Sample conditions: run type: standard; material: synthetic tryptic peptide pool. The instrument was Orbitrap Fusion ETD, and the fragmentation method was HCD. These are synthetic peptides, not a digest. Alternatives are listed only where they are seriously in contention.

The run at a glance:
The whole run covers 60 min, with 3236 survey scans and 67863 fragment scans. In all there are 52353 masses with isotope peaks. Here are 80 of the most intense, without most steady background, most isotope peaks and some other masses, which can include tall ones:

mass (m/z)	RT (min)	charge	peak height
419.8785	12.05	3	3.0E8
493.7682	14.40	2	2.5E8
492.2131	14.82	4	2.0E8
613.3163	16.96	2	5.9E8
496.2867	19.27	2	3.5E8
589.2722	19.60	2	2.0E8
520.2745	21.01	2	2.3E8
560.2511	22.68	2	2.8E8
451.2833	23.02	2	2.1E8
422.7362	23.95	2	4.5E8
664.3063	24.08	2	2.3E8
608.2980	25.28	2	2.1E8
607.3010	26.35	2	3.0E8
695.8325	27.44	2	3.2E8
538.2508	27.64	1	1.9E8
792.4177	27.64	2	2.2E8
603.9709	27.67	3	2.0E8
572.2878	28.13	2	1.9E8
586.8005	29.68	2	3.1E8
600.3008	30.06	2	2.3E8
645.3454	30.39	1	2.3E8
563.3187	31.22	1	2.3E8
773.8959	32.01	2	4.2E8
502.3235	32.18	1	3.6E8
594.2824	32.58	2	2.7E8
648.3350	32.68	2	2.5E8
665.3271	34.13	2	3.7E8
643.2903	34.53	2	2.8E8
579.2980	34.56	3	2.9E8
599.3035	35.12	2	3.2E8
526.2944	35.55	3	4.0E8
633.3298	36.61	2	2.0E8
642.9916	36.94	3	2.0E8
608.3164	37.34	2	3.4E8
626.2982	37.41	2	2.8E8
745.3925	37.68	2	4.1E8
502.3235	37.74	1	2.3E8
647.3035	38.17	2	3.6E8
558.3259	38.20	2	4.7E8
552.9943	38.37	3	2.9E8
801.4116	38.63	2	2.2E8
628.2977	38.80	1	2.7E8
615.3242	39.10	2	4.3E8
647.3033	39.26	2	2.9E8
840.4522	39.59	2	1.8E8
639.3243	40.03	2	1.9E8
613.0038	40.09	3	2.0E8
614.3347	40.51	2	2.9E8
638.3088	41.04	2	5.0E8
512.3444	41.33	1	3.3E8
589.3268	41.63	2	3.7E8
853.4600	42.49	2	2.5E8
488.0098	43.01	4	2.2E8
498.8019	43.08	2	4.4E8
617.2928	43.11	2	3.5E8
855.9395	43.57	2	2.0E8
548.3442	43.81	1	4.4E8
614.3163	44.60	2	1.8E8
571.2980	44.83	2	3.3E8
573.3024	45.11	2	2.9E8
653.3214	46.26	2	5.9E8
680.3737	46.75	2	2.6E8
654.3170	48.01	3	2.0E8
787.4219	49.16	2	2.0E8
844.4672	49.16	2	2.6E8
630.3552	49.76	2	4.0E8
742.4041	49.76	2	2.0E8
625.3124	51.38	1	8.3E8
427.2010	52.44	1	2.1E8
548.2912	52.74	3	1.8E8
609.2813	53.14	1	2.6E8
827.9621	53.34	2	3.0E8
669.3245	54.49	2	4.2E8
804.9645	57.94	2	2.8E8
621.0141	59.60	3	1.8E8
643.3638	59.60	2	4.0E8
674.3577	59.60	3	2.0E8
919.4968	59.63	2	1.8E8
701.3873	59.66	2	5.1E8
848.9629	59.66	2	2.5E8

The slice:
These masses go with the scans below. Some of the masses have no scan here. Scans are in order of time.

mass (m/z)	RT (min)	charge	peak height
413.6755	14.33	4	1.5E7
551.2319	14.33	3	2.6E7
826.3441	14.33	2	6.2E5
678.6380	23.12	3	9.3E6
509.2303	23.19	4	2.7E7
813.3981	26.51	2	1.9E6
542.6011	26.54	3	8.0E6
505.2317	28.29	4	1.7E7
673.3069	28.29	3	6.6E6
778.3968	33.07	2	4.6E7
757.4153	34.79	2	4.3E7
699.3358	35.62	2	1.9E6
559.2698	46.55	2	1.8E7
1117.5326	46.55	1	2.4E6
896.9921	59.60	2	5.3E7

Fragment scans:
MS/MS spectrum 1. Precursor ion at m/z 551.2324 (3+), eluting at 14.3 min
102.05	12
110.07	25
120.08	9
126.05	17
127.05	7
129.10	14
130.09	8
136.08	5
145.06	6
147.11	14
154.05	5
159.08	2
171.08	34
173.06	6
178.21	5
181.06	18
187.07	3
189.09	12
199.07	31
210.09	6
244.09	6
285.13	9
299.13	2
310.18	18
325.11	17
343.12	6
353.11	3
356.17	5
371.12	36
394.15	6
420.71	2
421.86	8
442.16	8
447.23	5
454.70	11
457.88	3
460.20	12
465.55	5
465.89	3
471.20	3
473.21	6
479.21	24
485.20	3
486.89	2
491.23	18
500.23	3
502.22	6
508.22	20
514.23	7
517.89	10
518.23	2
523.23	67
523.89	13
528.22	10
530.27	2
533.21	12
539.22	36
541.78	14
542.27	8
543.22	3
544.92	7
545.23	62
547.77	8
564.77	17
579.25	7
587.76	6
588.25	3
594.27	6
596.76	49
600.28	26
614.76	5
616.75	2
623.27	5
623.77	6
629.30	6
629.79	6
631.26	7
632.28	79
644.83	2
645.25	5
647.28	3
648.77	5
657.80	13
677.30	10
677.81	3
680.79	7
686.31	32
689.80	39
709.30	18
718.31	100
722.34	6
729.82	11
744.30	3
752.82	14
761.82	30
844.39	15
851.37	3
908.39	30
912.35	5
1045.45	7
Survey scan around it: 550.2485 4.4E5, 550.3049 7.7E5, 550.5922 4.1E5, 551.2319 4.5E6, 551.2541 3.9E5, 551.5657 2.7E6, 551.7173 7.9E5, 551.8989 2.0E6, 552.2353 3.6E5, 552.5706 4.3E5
Ion assignments: 147.11 y1, 310.18 y2, 447.23 y3, 594.27 y4, 722.34 y5, 851.37 y6, 908.39 y7, 454.70 y7++, 1045.45 y8, 523.23 y8++, 596.76 y9++, 632.28 y10++, 689.80 y11++, 460.20 y11+++, 718.31 y12++, 479.21 y12+++, 761.82 y13++, 508.22 y13+++, 744.30 b7, 129.10 y1-H2O, 130.09 y1-NH3, 530.27 y4-CH4SO, 844.39 y7-CH4SO, 491.23 y8-CH4SO++, 514.23 y8-H2O++, 564.77 y9-CH4SO++, 587.76 y9-H2O++, 588.25 y9-NH3++, 600.28 y10-CH4SO++, 623.27 y10-H2O++, 623.77 y10-NH3++, 657.80 y11-CH4SO++, 680.79 y11-H2O++, 686.31 y12-CH4SO++, 709.30 y12-H2O++, 729.82 y13-CH4SO++, 752.82 y13-H2O++, 199.07 b2-H2O, 371.12 b4-H2O, 442.16 b5-H2O, 912.35 b9-H2O, 102.05 a1, 189.09 a2, 545.23 p-H2O+++, 127.05 int SG-H2O, 145.06 int SG, 159.08 int DA-CO, 173.06 int GD, 187.07 int DA, 244.09 int GDA, 285.13 int FH, 356.17 int AFH, 471.20 int DAFH, 110.07 Imm-H, 120.08 Imm-F, 136.08 Imm-Y
Proposed sequence: ESGDAFHGEQM(+15.99)HYK [confident]

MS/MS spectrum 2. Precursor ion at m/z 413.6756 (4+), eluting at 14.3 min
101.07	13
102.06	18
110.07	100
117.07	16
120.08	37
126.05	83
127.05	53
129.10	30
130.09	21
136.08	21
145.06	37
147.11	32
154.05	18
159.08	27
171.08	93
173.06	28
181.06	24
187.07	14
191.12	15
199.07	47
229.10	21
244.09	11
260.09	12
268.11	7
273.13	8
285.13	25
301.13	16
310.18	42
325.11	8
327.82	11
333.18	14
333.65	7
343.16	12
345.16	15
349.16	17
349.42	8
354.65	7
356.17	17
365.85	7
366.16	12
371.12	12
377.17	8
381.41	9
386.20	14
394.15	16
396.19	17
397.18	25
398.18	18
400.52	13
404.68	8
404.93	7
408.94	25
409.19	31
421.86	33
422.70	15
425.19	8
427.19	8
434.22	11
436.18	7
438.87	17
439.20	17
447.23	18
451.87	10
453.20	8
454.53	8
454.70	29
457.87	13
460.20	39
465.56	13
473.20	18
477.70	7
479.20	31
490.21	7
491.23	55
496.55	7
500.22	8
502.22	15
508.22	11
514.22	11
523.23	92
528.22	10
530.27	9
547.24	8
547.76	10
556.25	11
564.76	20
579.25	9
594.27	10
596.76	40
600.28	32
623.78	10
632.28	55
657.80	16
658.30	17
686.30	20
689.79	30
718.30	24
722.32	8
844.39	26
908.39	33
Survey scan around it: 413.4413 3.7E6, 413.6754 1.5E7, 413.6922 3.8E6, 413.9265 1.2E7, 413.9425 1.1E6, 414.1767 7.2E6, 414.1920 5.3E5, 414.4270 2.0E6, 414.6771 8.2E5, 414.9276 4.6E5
Same neutral mass as scan 1, at another charge and at about the same time. The peaks in common include that scan's y8++, y9++, y10++, y11++, y11+++, y12++, y12+++ and y13+++.
Ion assignments: 147.11 y1, 310.18 y2, 447.23 y3, 594.27 y4, 722.32 y5, 908.39 y7, 454.70 y7++, 523.23 y8++, 349.16 y8+++, 596.76 y9++, 398.18 y9+++, 632.28 y10++, 421.86 y10+++, 689.79 y11++, 460.20 y11+++, 718.30 y12++, 479.20 y12+++, 508.22 y13+++, 381.41 y13++++, 129.10 y1-H2O, 130.09 y1-NH3, 530.27 y4-CH4SO, 844.39 y7-CH4SO, 422.70 y7-CH4SO++, 491.23 y8-CH4SO++, 514.22 y8-H2O++, 564.76 y9-CH4SO++, 600.28 y10-CH4SO++, 657.80 y11-CH4SO++, 686.30 y12-CH4SO++, 199.07 b2-H2O, 371.12 b4-H2O, 102.06 a1, 117.07 int SG-CO, 127.05 int SG-H2O, 145.06 int SG, 159.08 int DA-CO, 173.06 int GD, 187.07 int DA, 244.09 int GDA, 260.09 int SGD, 273.13 int HY-CO, 285.13 int FH, 301.13 int HY, 356.17 int AFH, 101.07 Imm-Q, 110.07 Imm-H, 120.08 Imm-F, 136.08 Imm-Y, 658.30 y11-CH4SO++ 13C
Proposed sequence: ESGDAFHGEQM(+15.99)HYK [confident]

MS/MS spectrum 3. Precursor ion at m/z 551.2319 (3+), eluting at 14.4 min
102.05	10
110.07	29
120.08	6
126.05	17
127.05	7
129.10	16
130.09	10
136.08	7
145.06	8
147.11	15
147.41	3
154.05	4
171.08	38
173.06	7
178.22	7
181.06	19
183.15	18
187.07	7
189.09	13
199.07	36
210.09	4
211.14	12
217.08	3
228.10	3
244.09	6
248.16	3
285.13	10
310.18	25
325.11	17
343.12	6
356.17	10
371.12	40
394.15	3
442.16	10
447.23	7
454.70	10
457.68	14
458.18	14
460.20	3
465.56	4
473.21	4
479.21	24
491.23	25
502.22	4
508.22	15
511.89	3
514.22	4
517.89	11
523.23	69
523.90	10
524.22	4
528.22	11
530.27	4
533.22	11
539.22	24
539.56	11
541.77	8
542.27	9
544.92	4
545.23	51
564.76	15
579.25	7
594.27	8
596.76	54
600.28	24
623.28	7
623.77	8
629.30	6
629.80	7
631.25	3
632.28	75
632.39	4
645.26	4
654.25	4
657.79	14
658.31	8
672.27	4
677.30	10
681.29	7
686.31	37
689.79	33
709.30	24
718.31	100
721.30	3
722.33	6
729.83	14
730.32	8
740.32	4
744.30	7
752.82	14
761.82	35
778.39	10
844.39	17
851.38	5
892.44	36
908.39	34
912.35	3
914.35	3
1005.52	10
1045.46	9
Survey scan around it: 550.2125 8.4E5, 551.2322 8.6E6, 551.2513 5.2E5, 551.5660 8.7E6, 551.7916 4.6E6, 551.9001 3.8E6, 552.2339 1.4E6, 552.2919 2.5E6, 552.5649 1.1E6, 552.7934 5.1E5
Same neutral mass as scan 2, at another charge and at about the same time. Recurring here: scan 2's y8++, y9++, y10++, y11++, y11+++, y12++, y12+++ and y13+++.
Ion assignments: 147.11 y1, 310.18 y2, 447.23 y3, 594.27 y4, 722.33 y5, 851.38 y6, 908.39 y7, 454.70 y7++, 1045.46 y8, 523.23 y8++, 596.76 y9++, 632.28 y10++, 689.79 y11++, 460.20 y11+++, 718.31 y12++, 479.21 y12+++, 761.82 y13++, 508.22 y13+++, 217.08 b2, 744.30 b7, 129.10 y1-H2O, 130.09 y1-NH3, 530.27 y4-CH4SO, 844.39 y7-CH4SO, 491.23 y8-CH4SO++, 514.22 y8-H2O++, 564.76 y9-CH4SO++, 600.28 y10-CH4SO++, 623.28 y10-H2O++, 623.77 y10-NH3++, 657.79 y11-CH4SO++, 686.31 y12-CH4SO++, 709.30 y12-H2O++, 729.83 y13-CH4SO++, 752.82 y13-H2O++, 199.07 b2-H2O, 371.12 b4-H2O, 442.16 b5-H2O, 912.35 b9-H2O, 102.05 a1, 189.09 a2, 545.23 p-H2O+++, 127.05 int SG-H2O, 145.06 int SG, 173.06 int GD, 187.07 int DA, 244.09 int GDA, 285.13 int FH, 356.17 int AFH, 110.07 Imm-H, 120.08 Imm-F, 136.08 Imm-Y, 730.32 y13-CH4SO++ 13C
Proposed sequence: ESGDAFHGEQM(+15.99)HYK [confident]

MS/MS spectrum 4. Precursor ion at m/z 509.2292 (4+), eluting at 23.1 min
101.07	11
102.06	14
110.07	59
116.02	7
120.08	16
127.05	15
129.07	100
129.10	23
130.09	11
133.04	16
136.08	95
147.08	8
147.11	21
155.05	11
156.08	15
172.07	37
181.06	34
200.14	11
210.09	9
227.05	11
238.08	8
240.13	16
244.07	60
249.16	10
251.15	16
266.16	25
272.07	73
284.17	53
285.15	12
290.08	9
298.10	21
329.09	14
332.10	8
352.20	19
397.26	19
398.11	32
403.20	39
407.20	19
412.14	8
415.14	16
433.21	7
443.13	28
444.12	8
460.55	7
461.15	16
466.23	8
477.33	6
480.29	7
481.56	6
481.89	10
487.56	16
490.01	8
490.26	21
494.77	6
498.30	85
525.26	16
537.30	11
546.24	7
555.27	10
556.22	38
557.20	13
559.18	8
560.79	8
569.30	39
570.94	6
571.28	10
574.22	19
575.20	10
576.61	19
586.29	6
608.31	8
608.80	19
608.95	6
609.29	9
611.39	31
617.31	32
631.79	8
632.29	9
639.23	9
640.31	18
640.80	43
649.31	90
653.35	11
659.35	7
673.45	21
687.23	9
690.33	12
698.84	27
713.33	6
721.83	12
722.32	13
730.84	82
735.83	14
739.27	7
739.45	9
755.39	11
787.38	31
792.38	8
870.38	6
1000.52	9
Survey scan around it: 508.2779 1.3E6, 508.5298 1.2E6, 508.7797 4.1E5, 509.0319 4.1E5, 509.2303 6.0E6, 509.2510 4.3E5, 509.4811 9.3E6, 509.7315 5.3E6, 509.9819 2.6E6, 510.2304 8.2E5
Ion assignments: 147.11 y1, 284.17 y2, 397.26 y3, 498.30 y4, 611.39 y5, 739.45 y6, 1000.52 y8, 569.30 y9++, 649.31 y10++, 433.21 y10+++, 730.84 y11++, 487.56 y11+++, 787.38 y12++, 525.26 y12+++, 290.08 b2, 461.15 b4, 574.22 b5, 129.10 y1-H2O, 130.09 y1-NH3, 266.16 y2-H2O, 480.29 y4-H2O, 537.30 y9-CH4SO++, 560.79 y9-NH3++, 617.31 y10-CH4SO++, 640.31 y10-H2O++, 640.80 y10-NH3++, 698.84 y11-CH4SO++, 721.83 y11-H2O++, 722.32 y11-NH3++, 755.39 y12-CH4SO++, 272.07 b2-H2O, 329.09 b3-H2O, 443.13 b4-H2O, 444.12 b4-NH3, 556.22 b5-H2O, 557.20 b5-NH3, 639.23 b10-H2O++, 102.06 a1, 546.24 a5, 172.07 int GN, 251.15 int LH, 285.15 int GNL, 298.10 int C(+57.02)H, 332.10 int C(+57.02)GN, 352.20 int TLH, 412.14 int C(+57.02)HN, 559.18 int C(+57.02)HNM(+15.99), 575.20 int YC(+57.02)HN, 101.07 Imm-Q, 110.07 Imm-H, 133.04 Imm-C(cam), 136.08 Imm-Y
Proposed sequence: EC(+57.02)GNLYC(+57.02)HNM(+15.99)QLTLHK [confident]

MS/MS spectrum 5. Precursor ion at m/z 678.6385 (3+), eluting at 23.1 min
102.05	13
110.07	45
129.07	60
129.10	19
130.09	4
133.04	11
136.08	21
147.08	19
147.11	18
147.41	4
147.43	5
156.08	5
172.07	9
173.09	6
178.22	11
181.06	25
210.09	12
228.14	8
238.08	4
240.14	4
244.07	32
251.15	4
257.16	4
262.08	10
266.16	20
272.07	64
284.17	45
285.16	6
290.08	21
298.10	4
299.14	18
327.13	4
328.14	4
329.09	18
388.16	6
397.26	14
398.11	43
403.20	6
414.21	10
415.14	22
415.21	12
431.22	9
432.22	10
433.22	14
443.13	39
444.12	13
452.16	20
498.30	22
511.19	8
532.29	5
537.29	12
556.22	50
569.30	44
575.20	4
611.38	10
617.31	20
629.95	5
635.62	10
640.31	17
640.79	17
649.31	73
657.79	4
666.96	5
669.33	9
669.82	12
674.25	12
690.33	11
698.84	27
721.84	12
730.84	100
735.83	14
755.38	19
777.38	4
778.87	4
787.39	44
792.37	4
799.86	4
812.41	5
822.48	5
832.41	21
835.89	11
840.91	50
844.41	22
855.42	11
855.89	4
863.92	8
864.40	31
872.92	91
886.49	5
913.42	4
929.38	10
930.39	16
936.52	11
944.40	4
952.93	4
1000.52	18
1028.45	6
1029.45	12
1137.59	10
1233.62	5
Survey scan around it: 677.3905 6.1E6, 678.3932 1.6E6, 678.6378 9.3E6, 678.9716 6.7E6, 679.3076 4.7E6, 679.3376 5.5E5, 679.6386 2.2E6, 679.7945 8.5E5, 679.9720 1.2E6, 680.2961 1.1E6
The same neutral mass as scan 4, in a different charge state and at about the same time. Shared peaks include scan 4's y3, y4, y5, y8, y9++, y10++, y11++ and y12++.
Ion assignments: 147.11 y1, 284.17 y2, 397.26 y3, 498.30 y4, 611.38 y5, 886.49 y7, 1000.52 y8, 1137.59 y9, 569.30 y9++, 649.31 y10++, 730.84 y11++, 787.39 y12++, 844.41 y13++, 872.92 y14++, 952.93 y15++, 635.62 y15+++, 290.08 b2, 944.40 b15++, 129.10 y1-H2O, 130.09 y1-NH3, 266.16 y2-H2O, 822.48 y7-CH4SO, 936.52 y8-CH4SO, 537.29 y9-CH4SO++, 1233.62 y10-CH4SO, 617.31 y10-CH4SO++, 640.31 y10-H2O++, 640.79 y10-NH3++, 698.84 y11-CH4SO++, 721.84 y11-H2O++, 755.38 y12-CH4SO++, 778.87 y12-NH3++, 812.41 y13-CH4SO++, 835.89 y13-NH3++, 840.91 y14-CH4SO++, 864.40 y14-NH3++, 272.07 b2-H2O, 329.09 b3-H2O, 443.13 b4-H2O, 444.12 b4-NH3, 556.22 b5-H2O, 102.05 a1, 262.08 a2, 172.07 int GN, 228.14 int NL, 251.15 int LH, 285.16 int GNL, 298.10 int C(+57.02)H, 575.20 int YC(+57.02)HN, 110.07 Imm-H, 133.04 Imm-C(cam), 136.08 Imm-Y
Proposed sequence: EC(+57.02)GNLYC(+57.02)HNM(+15.99)QLTLHK [confident]

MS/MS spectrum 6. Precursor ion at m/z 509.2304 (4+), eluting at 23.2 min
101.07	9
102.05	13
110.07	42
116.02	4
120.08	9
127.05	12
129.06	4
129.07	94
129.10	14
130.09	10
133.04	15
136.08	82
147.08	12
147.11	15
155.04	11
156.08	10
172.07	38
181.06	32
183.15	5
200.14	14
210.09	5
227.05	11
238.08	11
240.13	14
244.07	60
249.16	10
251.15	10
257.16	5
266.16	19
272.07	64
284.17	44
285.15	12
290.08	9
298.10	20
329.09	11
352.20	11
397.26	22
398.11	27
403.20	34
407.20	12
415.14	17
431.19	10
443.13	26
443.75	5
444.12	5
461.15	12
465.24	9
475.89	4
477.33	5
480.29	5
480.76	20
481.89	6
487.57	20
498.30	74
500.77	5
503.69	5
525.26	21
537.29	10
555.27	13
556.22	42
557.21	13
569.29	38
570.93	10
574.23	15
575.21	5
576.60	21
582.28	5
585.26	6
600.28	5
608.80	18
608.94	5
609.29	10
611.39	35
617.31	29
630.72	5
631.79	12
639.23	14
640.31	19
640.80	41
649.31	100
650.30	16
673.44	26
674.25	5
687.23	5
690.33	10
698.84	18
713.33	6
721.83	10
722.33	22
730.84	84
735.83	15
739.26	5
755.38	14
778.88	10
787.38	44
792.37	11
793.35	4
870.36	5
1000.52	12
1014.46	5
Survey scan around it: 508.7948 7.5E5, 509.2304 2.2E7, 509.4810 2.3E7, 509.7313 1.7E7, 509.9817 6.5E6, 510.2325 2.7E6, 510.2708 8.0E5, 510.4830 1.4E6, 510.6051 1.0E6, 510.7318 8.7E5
Same neutral mass as scan 5, in a different charge state and at about the same time. Shared peaks include that scan's y3, y4, y5, y8, y9++, y10++, y11++ and y12++.
Ion assignments: 147.11 y1, 284.17 y2, 397.26 y3, 498.30 y4, 611.39 y5, 443.75 y7++, 1000.52 y8, 500.77 y8++, 569.29 y9++, 649.31 y10++, 730.84 y11++, 487.57 y11+++, 787.38 y12++, 525.26 y12+++, 582.28 y14+++, 290.08 b2, 461.15 b4, 574.23 b5, 129.10 y1-H2O, 130.09 y1-NH3, 266.16 y2-H2O, 480.29 y4-H2O, 537.29 y9-CH4SO++, 617.31 y10-CH4SO++, 640.80 y10-NH3++, 698.84 y11-CH4SO++, 721.83 y11-H2O++, 722.33 y11-NH3++, 755.38 y12-CH4SO++, 272.07 b2-H2O, 329.09 b3-H2O, 443.13 b4-H2O, 444.12 b4-NH3, 556.22 b5-H2O, 639.23 b10-H2O++, 102.05 a1, 172.07 int GN, 251.15 int LH, 285.15 int GNL, 298.10 int C(+57.02)H, 352.20 int TLH, 575.21 int YC(+57.02)HN, 101.07 Imm-Q, 110.07 Imm-H, 133.04 Imm-C(cam), 136.08 Imm-Y
Proposed sequence: EC(+57.02)GNLYC(+57.02)HNM(+15.99)QLTLHK [confident]

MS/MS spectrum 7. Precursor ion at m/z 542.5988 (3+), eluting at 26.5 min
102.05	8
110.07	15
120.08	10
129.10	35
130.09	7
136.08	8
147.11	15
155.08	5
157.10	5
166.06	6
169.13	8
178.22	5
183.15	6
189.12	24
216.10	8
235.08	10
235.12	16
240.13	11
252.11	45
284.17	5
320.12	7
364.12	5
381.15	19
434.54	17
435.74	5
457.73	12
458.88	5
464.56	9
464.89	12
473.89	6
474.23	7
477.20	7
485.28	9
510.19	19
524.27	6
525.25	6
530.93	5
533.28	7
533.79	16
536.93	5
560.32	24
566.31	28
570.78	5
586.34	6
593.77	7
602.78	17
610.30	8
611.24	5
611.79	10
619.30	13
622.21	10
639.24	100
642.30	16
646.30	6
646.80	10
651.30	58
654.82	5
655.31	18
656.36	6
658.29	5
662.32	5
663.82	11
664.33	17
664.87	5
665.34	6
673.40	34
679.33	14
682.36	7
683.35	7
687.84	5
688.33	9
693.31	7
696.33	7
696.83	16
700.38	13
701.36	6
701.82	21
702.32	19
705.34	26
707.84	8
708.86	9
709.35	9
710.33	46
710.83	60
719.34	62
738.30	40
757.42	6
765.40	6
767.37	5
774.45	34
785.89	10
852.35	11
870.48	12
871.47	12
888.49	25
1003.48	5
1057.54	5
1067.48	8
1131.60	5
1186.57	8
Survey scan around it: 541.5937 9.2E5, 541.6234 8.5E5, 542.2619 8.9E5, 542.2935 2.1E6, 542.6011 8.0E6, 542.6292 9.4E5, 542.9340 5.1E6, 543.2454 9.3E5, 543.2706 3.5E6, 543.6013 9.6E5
Ion assignments: 189.12 y2, 560.32 y5, 673.40 y6, 774.45 y7, 888.49 y8, 252.11 b2, 381.15 b3, 510.19 b4, 639.24 b5, 320.12 b5++, 738.30 b6, 852.35 b7, 477.20 b8++, 611.79 b10++, 655.31 b11++, 719.34 b12++, 757.42 y7-NH3, 870.48 y8-H2O, 435.74 y8-H2O++, 485.28 y9-H2O++, 679.33 y12-NH3++, 235.08 b2-NH3, 364.12 b3-NH3, 622.21 b5-NH3, 646.30 b11-H2O++, 646.80 b11-NH3++, 710.33 b12-H2O++, 710.83 b12-NH3++, 767.37 b13-NH3++, 611.24 a5, 216.10 int NT, 102.05 Imm-E, 110.07 Imm-H, 871.47 y8-H2O 13C
Proposed sequence: NHEEEVNTLRSQLG [confident]

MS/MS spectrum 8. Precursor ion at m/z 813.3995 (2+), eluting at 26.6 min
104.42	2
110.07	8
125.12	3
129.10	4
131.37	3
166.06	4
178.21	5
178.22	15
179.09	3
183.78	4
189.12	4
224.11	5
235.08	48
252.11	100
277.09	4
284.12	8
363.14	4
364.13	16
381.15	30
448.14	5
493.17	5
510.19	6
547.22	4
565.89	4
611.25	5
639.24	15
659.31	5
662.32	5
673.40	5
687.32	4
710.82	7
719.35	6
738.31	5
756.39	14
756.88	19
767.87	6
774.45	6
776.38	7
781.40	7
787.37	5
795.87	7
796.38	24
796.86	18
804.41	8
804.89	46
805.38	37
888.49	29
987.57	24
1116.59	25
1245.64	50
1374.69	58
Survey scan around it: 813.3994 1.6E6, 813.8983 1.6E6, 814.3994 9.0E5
Same neutral mass as scan 7, at another charge and at about the same time. The peaks in common include that scan's b4, b5, b6, b12++, y2, y6, y7 and y8.
Ion assignments: 189.12 y2, 673.40 y6, 774.45 y7, 888.49 y8, 987.57 y9, 1116.59 y10, 1245.64 y11, 1374.69 y12, 756.39 y13++, 252.11 b2, 381.15 b3, 510.19 b4, 639.24 b5, 738.31 b6, 719.35 b12++, 235.08 b2-NH3, 363.14 b3-H2O, 364.13 b3-NH3, 493.17 b4-NH3, 710.82 b12-NH3++, 224.11 a2, 611.25 a5, 804.89 p-NH3++, 110.07 Imm-H, 805.38 p-NH3++ 13C
Proposed sequence: NHEEEVNTLRSQLG [confident]

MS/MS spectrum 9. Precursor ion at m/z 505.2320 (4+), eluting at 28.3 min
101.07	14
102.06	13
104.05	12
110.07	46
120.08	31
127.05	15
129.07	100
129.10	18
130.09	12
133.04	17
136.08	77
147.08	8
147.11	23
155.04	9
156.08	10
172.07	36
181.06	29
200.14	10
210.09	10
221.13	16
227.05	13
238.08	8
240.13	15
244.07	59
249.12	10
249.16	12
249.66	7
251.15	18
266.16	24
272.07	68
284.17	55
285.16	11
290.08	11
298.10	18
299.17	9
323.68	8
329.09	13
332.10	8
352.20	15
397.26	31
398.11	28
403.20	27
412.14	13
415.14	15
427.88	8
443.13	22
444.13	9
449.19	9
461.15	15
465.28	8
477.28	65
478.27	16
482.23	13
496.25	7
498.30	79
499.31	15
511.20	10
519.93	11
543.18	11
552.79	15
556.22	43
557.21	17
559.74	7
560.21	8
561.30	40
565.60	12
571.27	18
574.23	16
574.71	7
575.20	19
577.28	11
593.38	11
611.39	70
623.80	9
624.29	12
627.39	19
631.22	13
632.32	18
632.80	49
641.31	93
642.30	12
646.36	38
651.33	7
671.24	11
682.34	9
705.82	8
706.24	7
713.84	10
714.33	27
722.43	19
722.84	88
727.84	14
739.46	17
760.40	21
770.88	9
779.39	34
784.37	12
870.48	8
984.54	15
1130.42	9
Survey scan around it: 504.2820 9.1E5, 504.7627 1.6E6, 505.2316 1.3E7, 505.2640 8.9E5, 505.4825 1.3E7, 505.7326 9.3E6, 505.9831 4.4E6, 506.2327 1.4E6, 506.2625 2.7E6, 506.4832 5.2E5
Relative to scan 4, the neutral mass is about 15.99 Da lighter. Recurring here: that scan's b2, b4, b5, y1, y2, y3, y4 and y5. Shifted by that mass, divided by the ion's charge: scan 4's y8 to 984.54, y9++ to 561.30, y10++ to 641.31, y10+++ to 427.88, y11++ to 722.84.
Ion assignments: 147.11 y1, 284.17 y2, 397.26 y3, 498.30 y4, 249.66 y4++, 611.39 y5, 870.48 y7, 984.54 y8, 561.30 y9++, 641.31 y10++, 427.88 y10+++, 722.84 y11++, 482.23 y11+++, 779.39 y12++, 519.93 y12+++, 290.08 b2, 461.15 b4, 574.23 b5, 574.71 b9++, 129.10 y1-H2O, 130.09 y1-NH3, 266.16 y2-H2O, 593.38 y5-H2O, 722.43 y6-NH3, 552.79 y9-NH3++, 632.32 y10-H2O++, 632.80 y10-NH3++, 713.84 y11-H2O++, 714.33 y11-NH3++, 770.88 y12-NH3++, 272.07 b2-H2O, 329.09 b3-H2O, 443.13 b4-H2O, 556.22 b5-H2O, 557.21 b5-NH3, 1130.42 b9-H2O, 631.22 b10-H2O++, 102.06 a1, 172.07 int GN, 251.15 int LH, 285.16 int GNL, 298.10 int C(+57.02)H, 332.10 int C(+57.02)GN, 352.20 int TLH, 412.14 int C(+57.02)HN, 465.28 int LTLH, 543.18 int C(+57.02)HNM, 575.20 int YC(+57.02)HN, 101.07 Imm-Q, 104.05 Imm-M, 110.07 Imm-H, 133.04 Imm-C(cam), 136.08 Imm-Y, 499.31 y4 13C
Proposed sequence: EC(+57.02)GNLYC(+57.02)HNMQLTLHK [confident]

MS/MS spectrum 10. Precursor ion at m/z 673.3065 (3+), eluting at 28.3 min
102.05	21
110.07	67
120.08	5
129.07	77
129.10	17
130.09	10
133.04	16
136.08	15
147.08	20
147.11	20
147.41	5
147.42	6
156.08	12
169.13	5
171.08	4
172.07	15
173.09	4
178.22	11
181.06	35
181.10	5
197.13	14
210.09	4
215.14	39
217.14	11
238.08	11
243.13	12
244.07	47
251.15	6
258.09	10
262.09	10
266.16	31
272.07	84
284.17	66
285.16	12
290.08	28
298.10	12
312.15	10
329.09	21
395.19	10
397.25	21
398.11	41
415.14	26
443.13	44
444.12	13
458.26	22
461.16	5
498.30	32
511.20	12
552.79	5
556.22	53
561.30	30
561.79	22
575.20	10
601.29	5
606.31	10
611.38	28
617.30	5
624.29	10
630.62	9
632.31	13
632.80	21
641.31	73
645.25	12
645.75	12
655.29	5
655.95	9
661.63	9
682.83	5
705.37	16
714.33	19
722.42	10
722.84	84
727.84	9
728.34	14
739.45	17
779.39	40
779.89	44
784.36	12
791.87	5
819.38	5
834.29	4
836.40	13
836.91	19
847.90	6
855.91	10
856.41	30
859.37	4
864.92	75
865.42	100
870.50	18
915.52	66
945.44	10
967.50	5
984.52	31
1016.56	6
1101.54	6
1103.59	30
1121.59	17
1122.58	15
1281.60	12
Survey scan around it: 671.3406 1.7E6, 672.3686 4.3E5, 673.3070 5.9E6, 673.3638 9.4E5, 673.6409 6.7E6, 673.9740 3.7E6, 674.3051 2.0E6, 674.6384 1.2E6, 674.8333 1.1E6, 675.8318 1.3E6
Same neutral mass as scan 9, in a different charge state and at about the same time. The peaks in common include scan 9's y4, y5, y7, y8, y9++, y10++, y11++ and y12++.
Ion assignments: 147.11 y1, 284.17 y2, 397.25 y3, 498.30 y4, 611.38 y5, 739.45 y6, 870.50 y7, 984.52 y8, 1121.59 y9, 561.30 y9++, 1281.60 y10, 641.31 y10++, 722.84 y11++, 779.39 y12++, 836.40 y13++, 864.92 y14++, 290.08 b2, 129.10 y1-H2O, 130.09 y1-NH3, 266.16 y2-H2O, 722.42 y6-NH3, 967.50 y8-NH3, 1103.59 y9-H2O, 552.79 y9-NH3++, 632.31 y10-H2O++, 632.80 y10-NH3++, 714.33 y11-NH3++, 855.91 y14-H2O++, 856.41 y14-NH3++, 272.07 b2-H2O, 329.09 b3-H2O, 443.13 b4-H2O, 444.12 b4-NH3, 556.22 b5-H2O, 859.37 b14-NH3++, 102.05 a1, 262.09 a2, 172.07 int GN, 197.13 int LT-H2O, 215.14 int LT, 251.15 int LH, 285.16 int GNL, 298.10 int C(+57.02)H, 461.16 int YC(+57.02)H, 511.20 int HNMQ, 575.20 int YC(+57.02)HN, 110.07 Imm-H, 133.04 Imm-C(cam), 136.08 Imm-Y, 561.79 y9++ 13C, 779.89 y12++ 13C, 836.91 y13++ 13C, 865.42 y14++ 13C, 1122.58 y9 13C
Proposed sequence: EC(+57.02)GNLYC(+57.02)HNMQLTLHK [confident]

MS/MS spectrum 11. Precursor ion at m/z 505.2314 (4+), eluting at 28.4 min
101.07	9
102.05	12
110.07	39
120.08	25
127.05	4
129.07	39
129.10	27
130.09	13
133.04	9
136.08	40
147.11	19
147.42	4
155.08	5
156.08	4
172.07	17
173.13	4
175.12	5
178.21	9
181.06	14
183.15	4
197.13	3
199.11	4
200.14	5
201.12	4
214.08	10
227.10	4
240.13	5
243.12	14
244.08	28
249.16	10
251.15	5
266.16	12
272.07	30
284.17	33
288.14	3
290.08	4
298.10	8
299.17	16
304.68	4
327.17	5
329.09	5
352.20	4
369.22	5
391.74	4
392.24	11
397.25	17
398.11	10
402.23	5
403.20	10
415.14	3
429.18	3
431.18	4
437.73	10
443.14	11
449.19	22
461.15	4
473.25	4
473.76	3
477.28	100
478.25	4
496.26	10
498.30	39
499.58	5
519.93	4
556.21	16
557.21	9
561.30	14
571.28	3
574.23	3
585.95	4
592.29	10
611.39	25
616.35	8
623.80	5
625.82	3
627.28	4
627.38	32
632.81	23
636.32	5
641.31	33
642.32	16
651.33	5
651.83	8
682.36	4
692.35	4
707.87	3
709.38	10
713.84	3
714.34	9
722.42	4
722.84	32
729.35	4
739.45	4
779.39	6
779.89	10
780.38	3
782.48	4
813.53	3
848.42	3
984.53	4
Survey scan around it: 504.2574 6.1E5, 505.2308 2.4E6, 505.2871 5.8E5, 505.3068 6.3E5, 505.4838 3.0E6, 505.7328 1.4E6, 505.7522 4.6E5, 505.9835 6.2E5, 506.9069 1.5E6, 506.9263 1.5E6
Same neutral mass as scan 10, in a different charge state and at about the same time. Shared peaks include that scan's y4, y5, y6, y8, y9++, y10++, y11++ and y12++.
Ion assignments: 147.11 y1, 284.17 y2, 397.25 y3, 498.30 y4, 611.39 y5, 739.45 y6, 984.53 y8, 561.30 y9++, 641.31 y10++, 722.84 y11++, 779.39 y12++, 519.93 y12+++, 290.08 b2, 461.15 b4, 574.23 b5, 129.10 y1-H2O, 130.09 y1-NH3, 266.16 y2-H2O, 722.42 y6-NH3, 632.81 y10-NH3++, 713.84 y11-H2O++, 714.34 y11-NH3++, 272.07 b2-H2O, 329.09 b3-H2O, 443.14 b4-H2O, 556.21 b5-H2O, 557.21 b5-NH3, 102.05 a1, 352.20 int TLH, 101.07 Imm-Q, 110.07 Imm-H, 133.04 Imm-C(cam), 136.08 Imm-Y, 779.89 y12++ 13C, 780.38 y12++ 13C2
Proposed sequence: EC(+57.02)GNLYC(+57.02)HNMQLTLHK [confident]

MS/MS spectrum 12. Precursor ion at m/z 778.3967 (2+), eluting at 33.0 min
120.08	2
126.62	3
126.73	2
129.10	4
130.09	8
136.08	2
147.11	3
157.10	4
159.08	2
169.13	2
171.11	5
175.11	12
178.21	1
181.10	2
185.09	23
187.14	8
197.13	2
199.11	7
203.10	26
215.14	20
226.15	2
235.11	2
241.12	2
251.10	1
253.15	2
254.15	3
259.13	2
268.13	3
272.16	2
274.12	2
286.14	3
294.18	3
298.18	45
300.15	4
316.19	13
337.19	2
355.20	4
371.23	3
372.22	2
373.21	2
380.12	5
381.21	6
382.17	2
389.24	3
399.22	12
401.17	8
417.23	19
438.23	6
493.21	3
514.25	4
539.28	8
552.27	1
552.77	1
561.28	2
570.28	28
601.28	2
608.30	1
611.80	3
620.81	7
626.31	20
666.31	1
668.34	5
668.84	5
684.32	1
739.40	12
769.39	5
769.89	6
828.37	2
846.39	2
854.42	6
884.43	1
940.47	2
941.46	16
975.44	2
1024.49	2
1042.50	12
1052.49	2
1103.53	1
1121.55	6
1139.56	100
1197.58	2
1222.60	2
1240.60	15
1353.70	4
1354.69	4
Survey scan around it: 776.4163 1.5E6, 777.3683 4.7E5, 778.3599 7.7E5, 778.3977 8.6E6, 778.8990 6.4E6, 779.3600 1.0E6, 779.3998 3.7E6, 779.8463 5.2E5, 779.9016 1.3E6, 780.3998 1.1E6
Ion assignments: 147.11 y1, 294.18 y2, 381.21 y3, 438.23 y4, 539.28 y5, 626.31 y6, 739.40 y7, 854.42 y8, 941.46 y9, 1042.50 y10, 1139.56 y11, 570.28 y11++, 1240.60 y12, 620.81 y12++, 1353.70 y13, 203.10 b2, 316.19 b3, 417.23 b4, 129.10 y1-H2O, 130.09 y1-NH3, 608.30 y6-H2O, 1024.49 y10-H2O, 1121.55 y11-H2O, 561.28 y11-H2O++, 1222.60 y12-H2O, 611.80 y12-H2O++, 668.34 y13-H2O++, 185.09 b2-H2O, 298.18 b3-H2O, 399.22 b4-H2O, 175.11 a2, 389.24 a4, 769.39 p-H2O++, 769.89 p-NH3++, 159.08 int TG, 171.11 int TP-CO, 181.10 int TP-H2O, 187.14 int TL-CO, 197.13 int TL-H2O, 199.11 int TP, 215.14 int TL, 235.11 int SF, 268.13 int PTS-H2O, 286.14 int PTS, 300.15 int TPT, 401.17 int PTSD, 514.25 int PTSDI, 601.28 int PTSDIS, 120.08 Imm-F, 668.84 y13-H2O++ 13C, 1354.69 y13 13C
Proposed sequence: TTLTPTSDISTGSFK [confident]

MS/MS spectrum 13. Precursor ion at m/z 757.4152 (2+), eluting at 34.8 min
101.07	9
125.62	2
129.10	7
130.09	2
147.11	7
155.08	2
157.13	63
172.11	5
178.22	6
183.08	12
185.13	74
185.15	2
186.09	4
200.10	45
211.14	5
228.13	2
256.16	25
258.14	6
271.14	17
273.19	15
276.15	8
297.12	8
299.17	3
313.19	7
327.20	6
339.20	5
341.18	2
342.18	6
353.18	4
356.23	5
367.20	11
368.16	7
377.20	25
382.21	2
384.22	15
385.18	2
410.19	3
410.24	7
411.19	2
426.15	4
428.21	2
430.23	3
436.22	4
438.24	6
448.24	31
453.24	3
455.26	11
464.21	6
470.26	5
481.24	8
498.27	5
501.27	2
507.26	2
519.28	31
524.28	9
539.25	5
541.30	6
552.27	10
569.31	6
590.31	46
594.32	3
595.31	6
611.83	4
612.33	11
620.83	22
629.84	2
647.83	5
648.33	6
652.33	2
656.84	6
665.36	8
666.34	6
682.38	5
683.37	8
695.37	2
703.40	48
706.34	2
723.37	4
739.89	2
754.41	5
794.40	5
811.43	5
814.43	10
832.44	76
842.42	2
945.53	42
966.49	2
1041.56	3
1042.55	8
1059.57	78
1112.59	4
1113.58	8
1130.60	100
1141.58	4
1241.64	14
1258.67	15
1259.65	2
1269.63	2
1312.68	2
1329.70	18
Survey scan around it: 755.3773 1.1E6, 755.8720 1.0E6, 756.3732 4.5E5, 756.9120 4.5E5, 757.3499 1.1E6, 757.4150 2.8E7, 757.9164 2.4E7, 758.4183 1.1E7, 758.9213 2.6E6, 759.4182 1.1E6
Ion assignments: 147.11 y1, 276.15 y2, 377.20 y3, 448.24 y4, 519.28 y5, 590.31 y6, 703.40 y7, 832.44 y8, 945.53 y9, 1059.57 y10, 1130.60 y11, 1258.67 y12, 629.84 y12++, 1329.70 y13, 665.36 y13++, 185.13 b2, 256.16 b3, 384.22 b4, 455.26 b5, 569.31 b6, 682.38 b7, 811.43 b8, 129.10 y1-H2O, 130.09 y1-NH3, 258.14 y2-H2O, 430.23 y4-H2O, 501.27 y5-H2O, 814.43 y8-H2O, 1041.56 y10-H2O, 1042.55 y10-NH3, 1112.59 y11-H2O, 1113.58 y11-NH3, 1241.64 y12-NH3, 620.83 y12-H2O++, 1312.68 y13-NH3, 656.84 y13-NH3++, 367.20 b4-NH3, 438.24 b5-NH3, 552.27 b6-NH3, 794.40 b8-NH3, 157.13 a2, 356.23 a4, 541.30 a6, 172.11 int AQ-CO, 186.09 int AN, 200.10 int AQ, 228.13 int NL, 271.14 int AQA, 299.17 int ANL, 313.19 int LAQ, 327.20 int LAAA, 385.18 int AQAN, 428.21 int ANLE, 470.26 int NLEL, 101.07 Imm-Q, 1259.65 y12 13C
Proposed sequence: ALAQANLELAAATEK [confident]

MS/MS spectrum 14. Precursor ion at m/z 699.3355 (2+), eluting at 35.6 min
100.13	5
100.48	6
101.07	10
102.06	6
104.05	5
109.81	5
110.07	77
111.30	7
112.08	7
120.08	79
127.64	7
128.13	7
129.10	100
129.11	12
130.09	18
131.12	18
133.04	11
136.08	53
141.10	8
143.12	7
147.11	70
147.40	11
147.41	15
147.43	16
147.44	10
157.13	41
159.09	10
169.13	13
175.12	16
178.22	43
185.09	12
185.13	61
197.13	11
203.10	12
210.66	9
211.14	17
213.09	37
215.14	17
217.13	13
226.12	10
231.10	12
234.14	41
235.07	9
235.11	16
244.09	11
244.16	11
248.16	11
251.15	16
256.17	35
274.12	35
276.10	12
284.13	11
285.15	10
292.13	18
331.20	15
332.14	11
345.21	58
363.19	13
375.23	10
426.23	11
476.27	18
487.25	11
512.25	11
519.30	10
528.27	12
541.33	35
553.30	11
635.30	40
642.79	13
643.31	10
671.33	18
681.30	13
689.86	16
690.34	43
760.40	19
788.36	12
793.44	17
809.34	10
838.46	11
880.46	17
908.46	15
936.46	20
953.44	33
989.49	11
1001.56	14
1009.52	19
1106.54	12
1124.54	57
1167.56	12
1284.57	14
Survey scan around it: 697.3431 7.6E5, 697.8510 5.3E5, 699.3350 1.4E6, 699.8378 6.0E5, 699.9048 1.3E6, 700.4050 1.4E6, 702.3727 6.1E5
Ion assignments: 147.11 y1, 234.14 y2, 363.19 y3, 476.27 y4, 793.44 y7, 880.46 y8, 1009.52 y9, 1124.54 y10, 1284.57 y11, 642.79 y11++, 274.12 b2, 129.10 y1-H2O, 130.09 y1-NH3, 1106.54 y10-H2O, 690.34 p-H2O++, 292.13 int SGF, 102.06 Imm-E, 120.08 Imm-F, 133.04 Imm-C(cam)
Proposed sequence: LC(+57.02)DESGFLIESK [confident]

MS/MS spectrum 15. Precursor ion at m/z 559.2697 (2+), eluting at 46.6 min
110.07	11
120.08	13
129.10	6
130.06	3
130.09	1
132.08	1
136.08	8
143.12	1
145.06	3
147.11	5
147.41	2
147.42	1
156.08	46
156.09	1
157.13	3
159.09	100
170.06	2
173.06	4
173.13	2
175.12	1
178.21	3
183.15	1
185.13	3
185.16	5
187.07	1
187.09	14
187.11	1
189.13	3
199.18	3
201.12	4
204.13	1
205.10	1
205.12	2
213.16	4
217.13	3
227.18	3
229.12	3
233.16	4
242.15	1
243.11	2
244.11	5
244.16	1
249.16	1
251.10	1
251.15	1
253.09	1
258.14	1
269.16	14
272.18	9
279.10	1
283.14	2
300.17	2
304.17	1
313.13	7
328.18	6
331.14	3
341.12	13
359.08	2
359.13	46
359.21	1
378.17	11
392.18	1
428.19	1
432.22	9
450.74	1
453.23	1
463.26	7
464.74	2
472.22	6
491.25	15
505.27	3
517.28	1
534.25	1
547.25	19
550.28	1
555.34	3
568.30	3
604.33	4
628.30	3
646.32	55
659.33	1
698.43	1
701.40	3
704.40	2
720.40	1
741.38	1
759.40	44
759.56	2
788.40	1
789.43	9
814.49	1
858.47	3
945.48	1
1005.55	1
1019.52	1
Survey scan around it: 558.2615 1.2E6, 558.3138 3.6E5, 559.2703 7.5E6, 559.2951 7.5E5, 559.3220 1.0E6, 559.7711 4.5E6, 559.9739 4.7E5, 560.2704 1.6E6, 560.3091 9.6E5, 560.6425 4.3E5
Ion assignments: 156.08 y1, 269.16 y2, 432.22 y3, 547.25 y4, 646.32 y5, 759.40 y6, 945.48 y7, 173.06 b2, 359.13 b3, 472.22 b4, 251.15 y2-H2O, 628.30 y5-H2O, 341.12 b3-H2O, 145.06 a2, 331.14 a3, 185.16 int IV-CO, 213.16 int IV, 244.11 int GW, 251.10 int DY-CO, 272.18 int WI-CO, 279.10 int DY, 300.17 int WI, 328.18 int IVD, 378.17 int VDY, 392.18 int DYI, 491.25 int IVDY, 110.07 Imm-H, 136.08 Imm-Y, 159.09 Imm-W
Proposed sequence: DGWIVDYIH [confident]

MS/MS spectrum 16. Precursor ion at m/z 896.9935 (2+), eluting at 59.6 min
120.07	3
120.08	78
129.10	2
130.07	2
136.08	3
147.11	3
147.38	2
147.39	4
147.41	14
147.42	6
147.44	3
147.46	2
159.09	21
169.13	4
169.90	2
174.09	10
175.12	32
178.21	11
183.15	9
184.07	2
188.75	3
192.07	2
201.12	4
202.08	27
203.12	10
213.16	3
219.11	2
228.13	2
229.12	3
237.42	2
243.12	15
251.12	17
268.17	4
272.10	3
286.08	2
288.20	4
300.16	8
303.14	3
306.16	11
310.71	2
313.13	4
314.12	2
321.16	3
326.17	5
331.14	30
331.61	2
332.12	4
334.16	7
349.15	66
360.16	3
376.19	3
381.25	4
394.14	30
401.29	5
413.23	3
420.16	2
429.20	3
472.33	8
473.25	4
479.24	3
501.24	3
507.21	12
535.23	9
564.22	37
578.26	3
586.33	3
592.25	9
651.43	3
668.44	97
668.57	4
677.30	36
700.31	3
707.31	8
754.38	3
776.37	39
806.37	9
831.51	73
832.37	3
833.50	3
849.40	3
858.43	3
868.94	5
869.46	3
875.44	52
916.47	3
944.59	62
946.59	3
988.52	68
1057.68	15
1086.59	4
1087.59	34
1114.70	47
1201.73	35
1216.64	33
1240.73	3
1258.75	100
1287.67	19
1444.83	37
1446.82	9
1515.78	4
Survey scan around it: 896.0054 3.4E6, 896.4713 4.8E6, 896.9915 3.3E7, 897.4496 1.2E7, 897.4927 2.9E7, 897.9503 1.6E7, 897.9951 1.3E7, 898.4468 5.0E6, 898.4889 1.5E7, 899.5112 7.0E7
Ion assignments: 175.12 y1, 288.20 y2, 401.29 y3, 472.33 y4, 668.44 y6, 831.51 y7, 944.59 y8, 1057.68 y9, 1114.70 y10, 1201.73 y11, 1258.75 y12, 1444.83 y13, 202.08 b2, 349.15 b3, 535.23 b4, 592.25 b5, 849.40 b8, 651.43 y6-NH3, 1240.73 y12-H2O, 184.07 b2-H2O, 331.14 b3-H2O, 332.12 b3-NH3, 832.37 b8-NH3, 174.09 a2, 321.16 a3, 268.17 int PVA, 306.16 int FW-CO, 334.16 int FW, 381.25 int PVAL, 120.08 Imm-F, 136.08 Imm-Y, 159.09 Imm-W
Proposed sequence: NSFWGSGLLYPVALLR [confident]

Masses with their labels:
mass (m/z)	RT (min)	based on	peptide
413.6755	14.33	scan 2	ESGDAFHGEQM(+15.99)HYK
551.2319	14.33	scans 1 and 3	ESGDAFHGEQM(+15.99)HYK
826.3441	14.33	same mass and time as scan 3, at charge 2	ESGDAFHGEQM(+15.99)HYK
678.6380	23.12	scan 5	EC(+57.02)GNLYC(+57.02)HNM(+15.99)QLTLHK
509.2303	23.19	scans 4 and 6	EC(+57.02)GNLYC(+57.02)HNM(+15.99)QLTLHK
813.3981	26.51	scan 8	NHEEEVNTLRSQLG
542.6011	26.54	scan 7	NHEEEVNTLRSQLG
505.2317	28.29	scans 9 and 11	EC(+57.02)GNLYC(+57.02)HNMQLTLHK
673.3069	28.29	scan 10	EC(+57.02)GNLYC(+57.02)HNMQLTLHK
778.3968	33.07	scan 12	TTLTPTSDISTGSFK
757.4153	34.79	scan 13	ALAQANLELAAATEK
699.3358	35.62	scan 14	LC(+57.02)DESGFLIESK
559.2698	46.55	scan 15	DGWIVDYIH
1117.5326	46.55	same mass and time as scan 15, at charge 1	DGWIVDYIH
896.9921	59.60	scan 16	NSFWGSGLLYPVALLR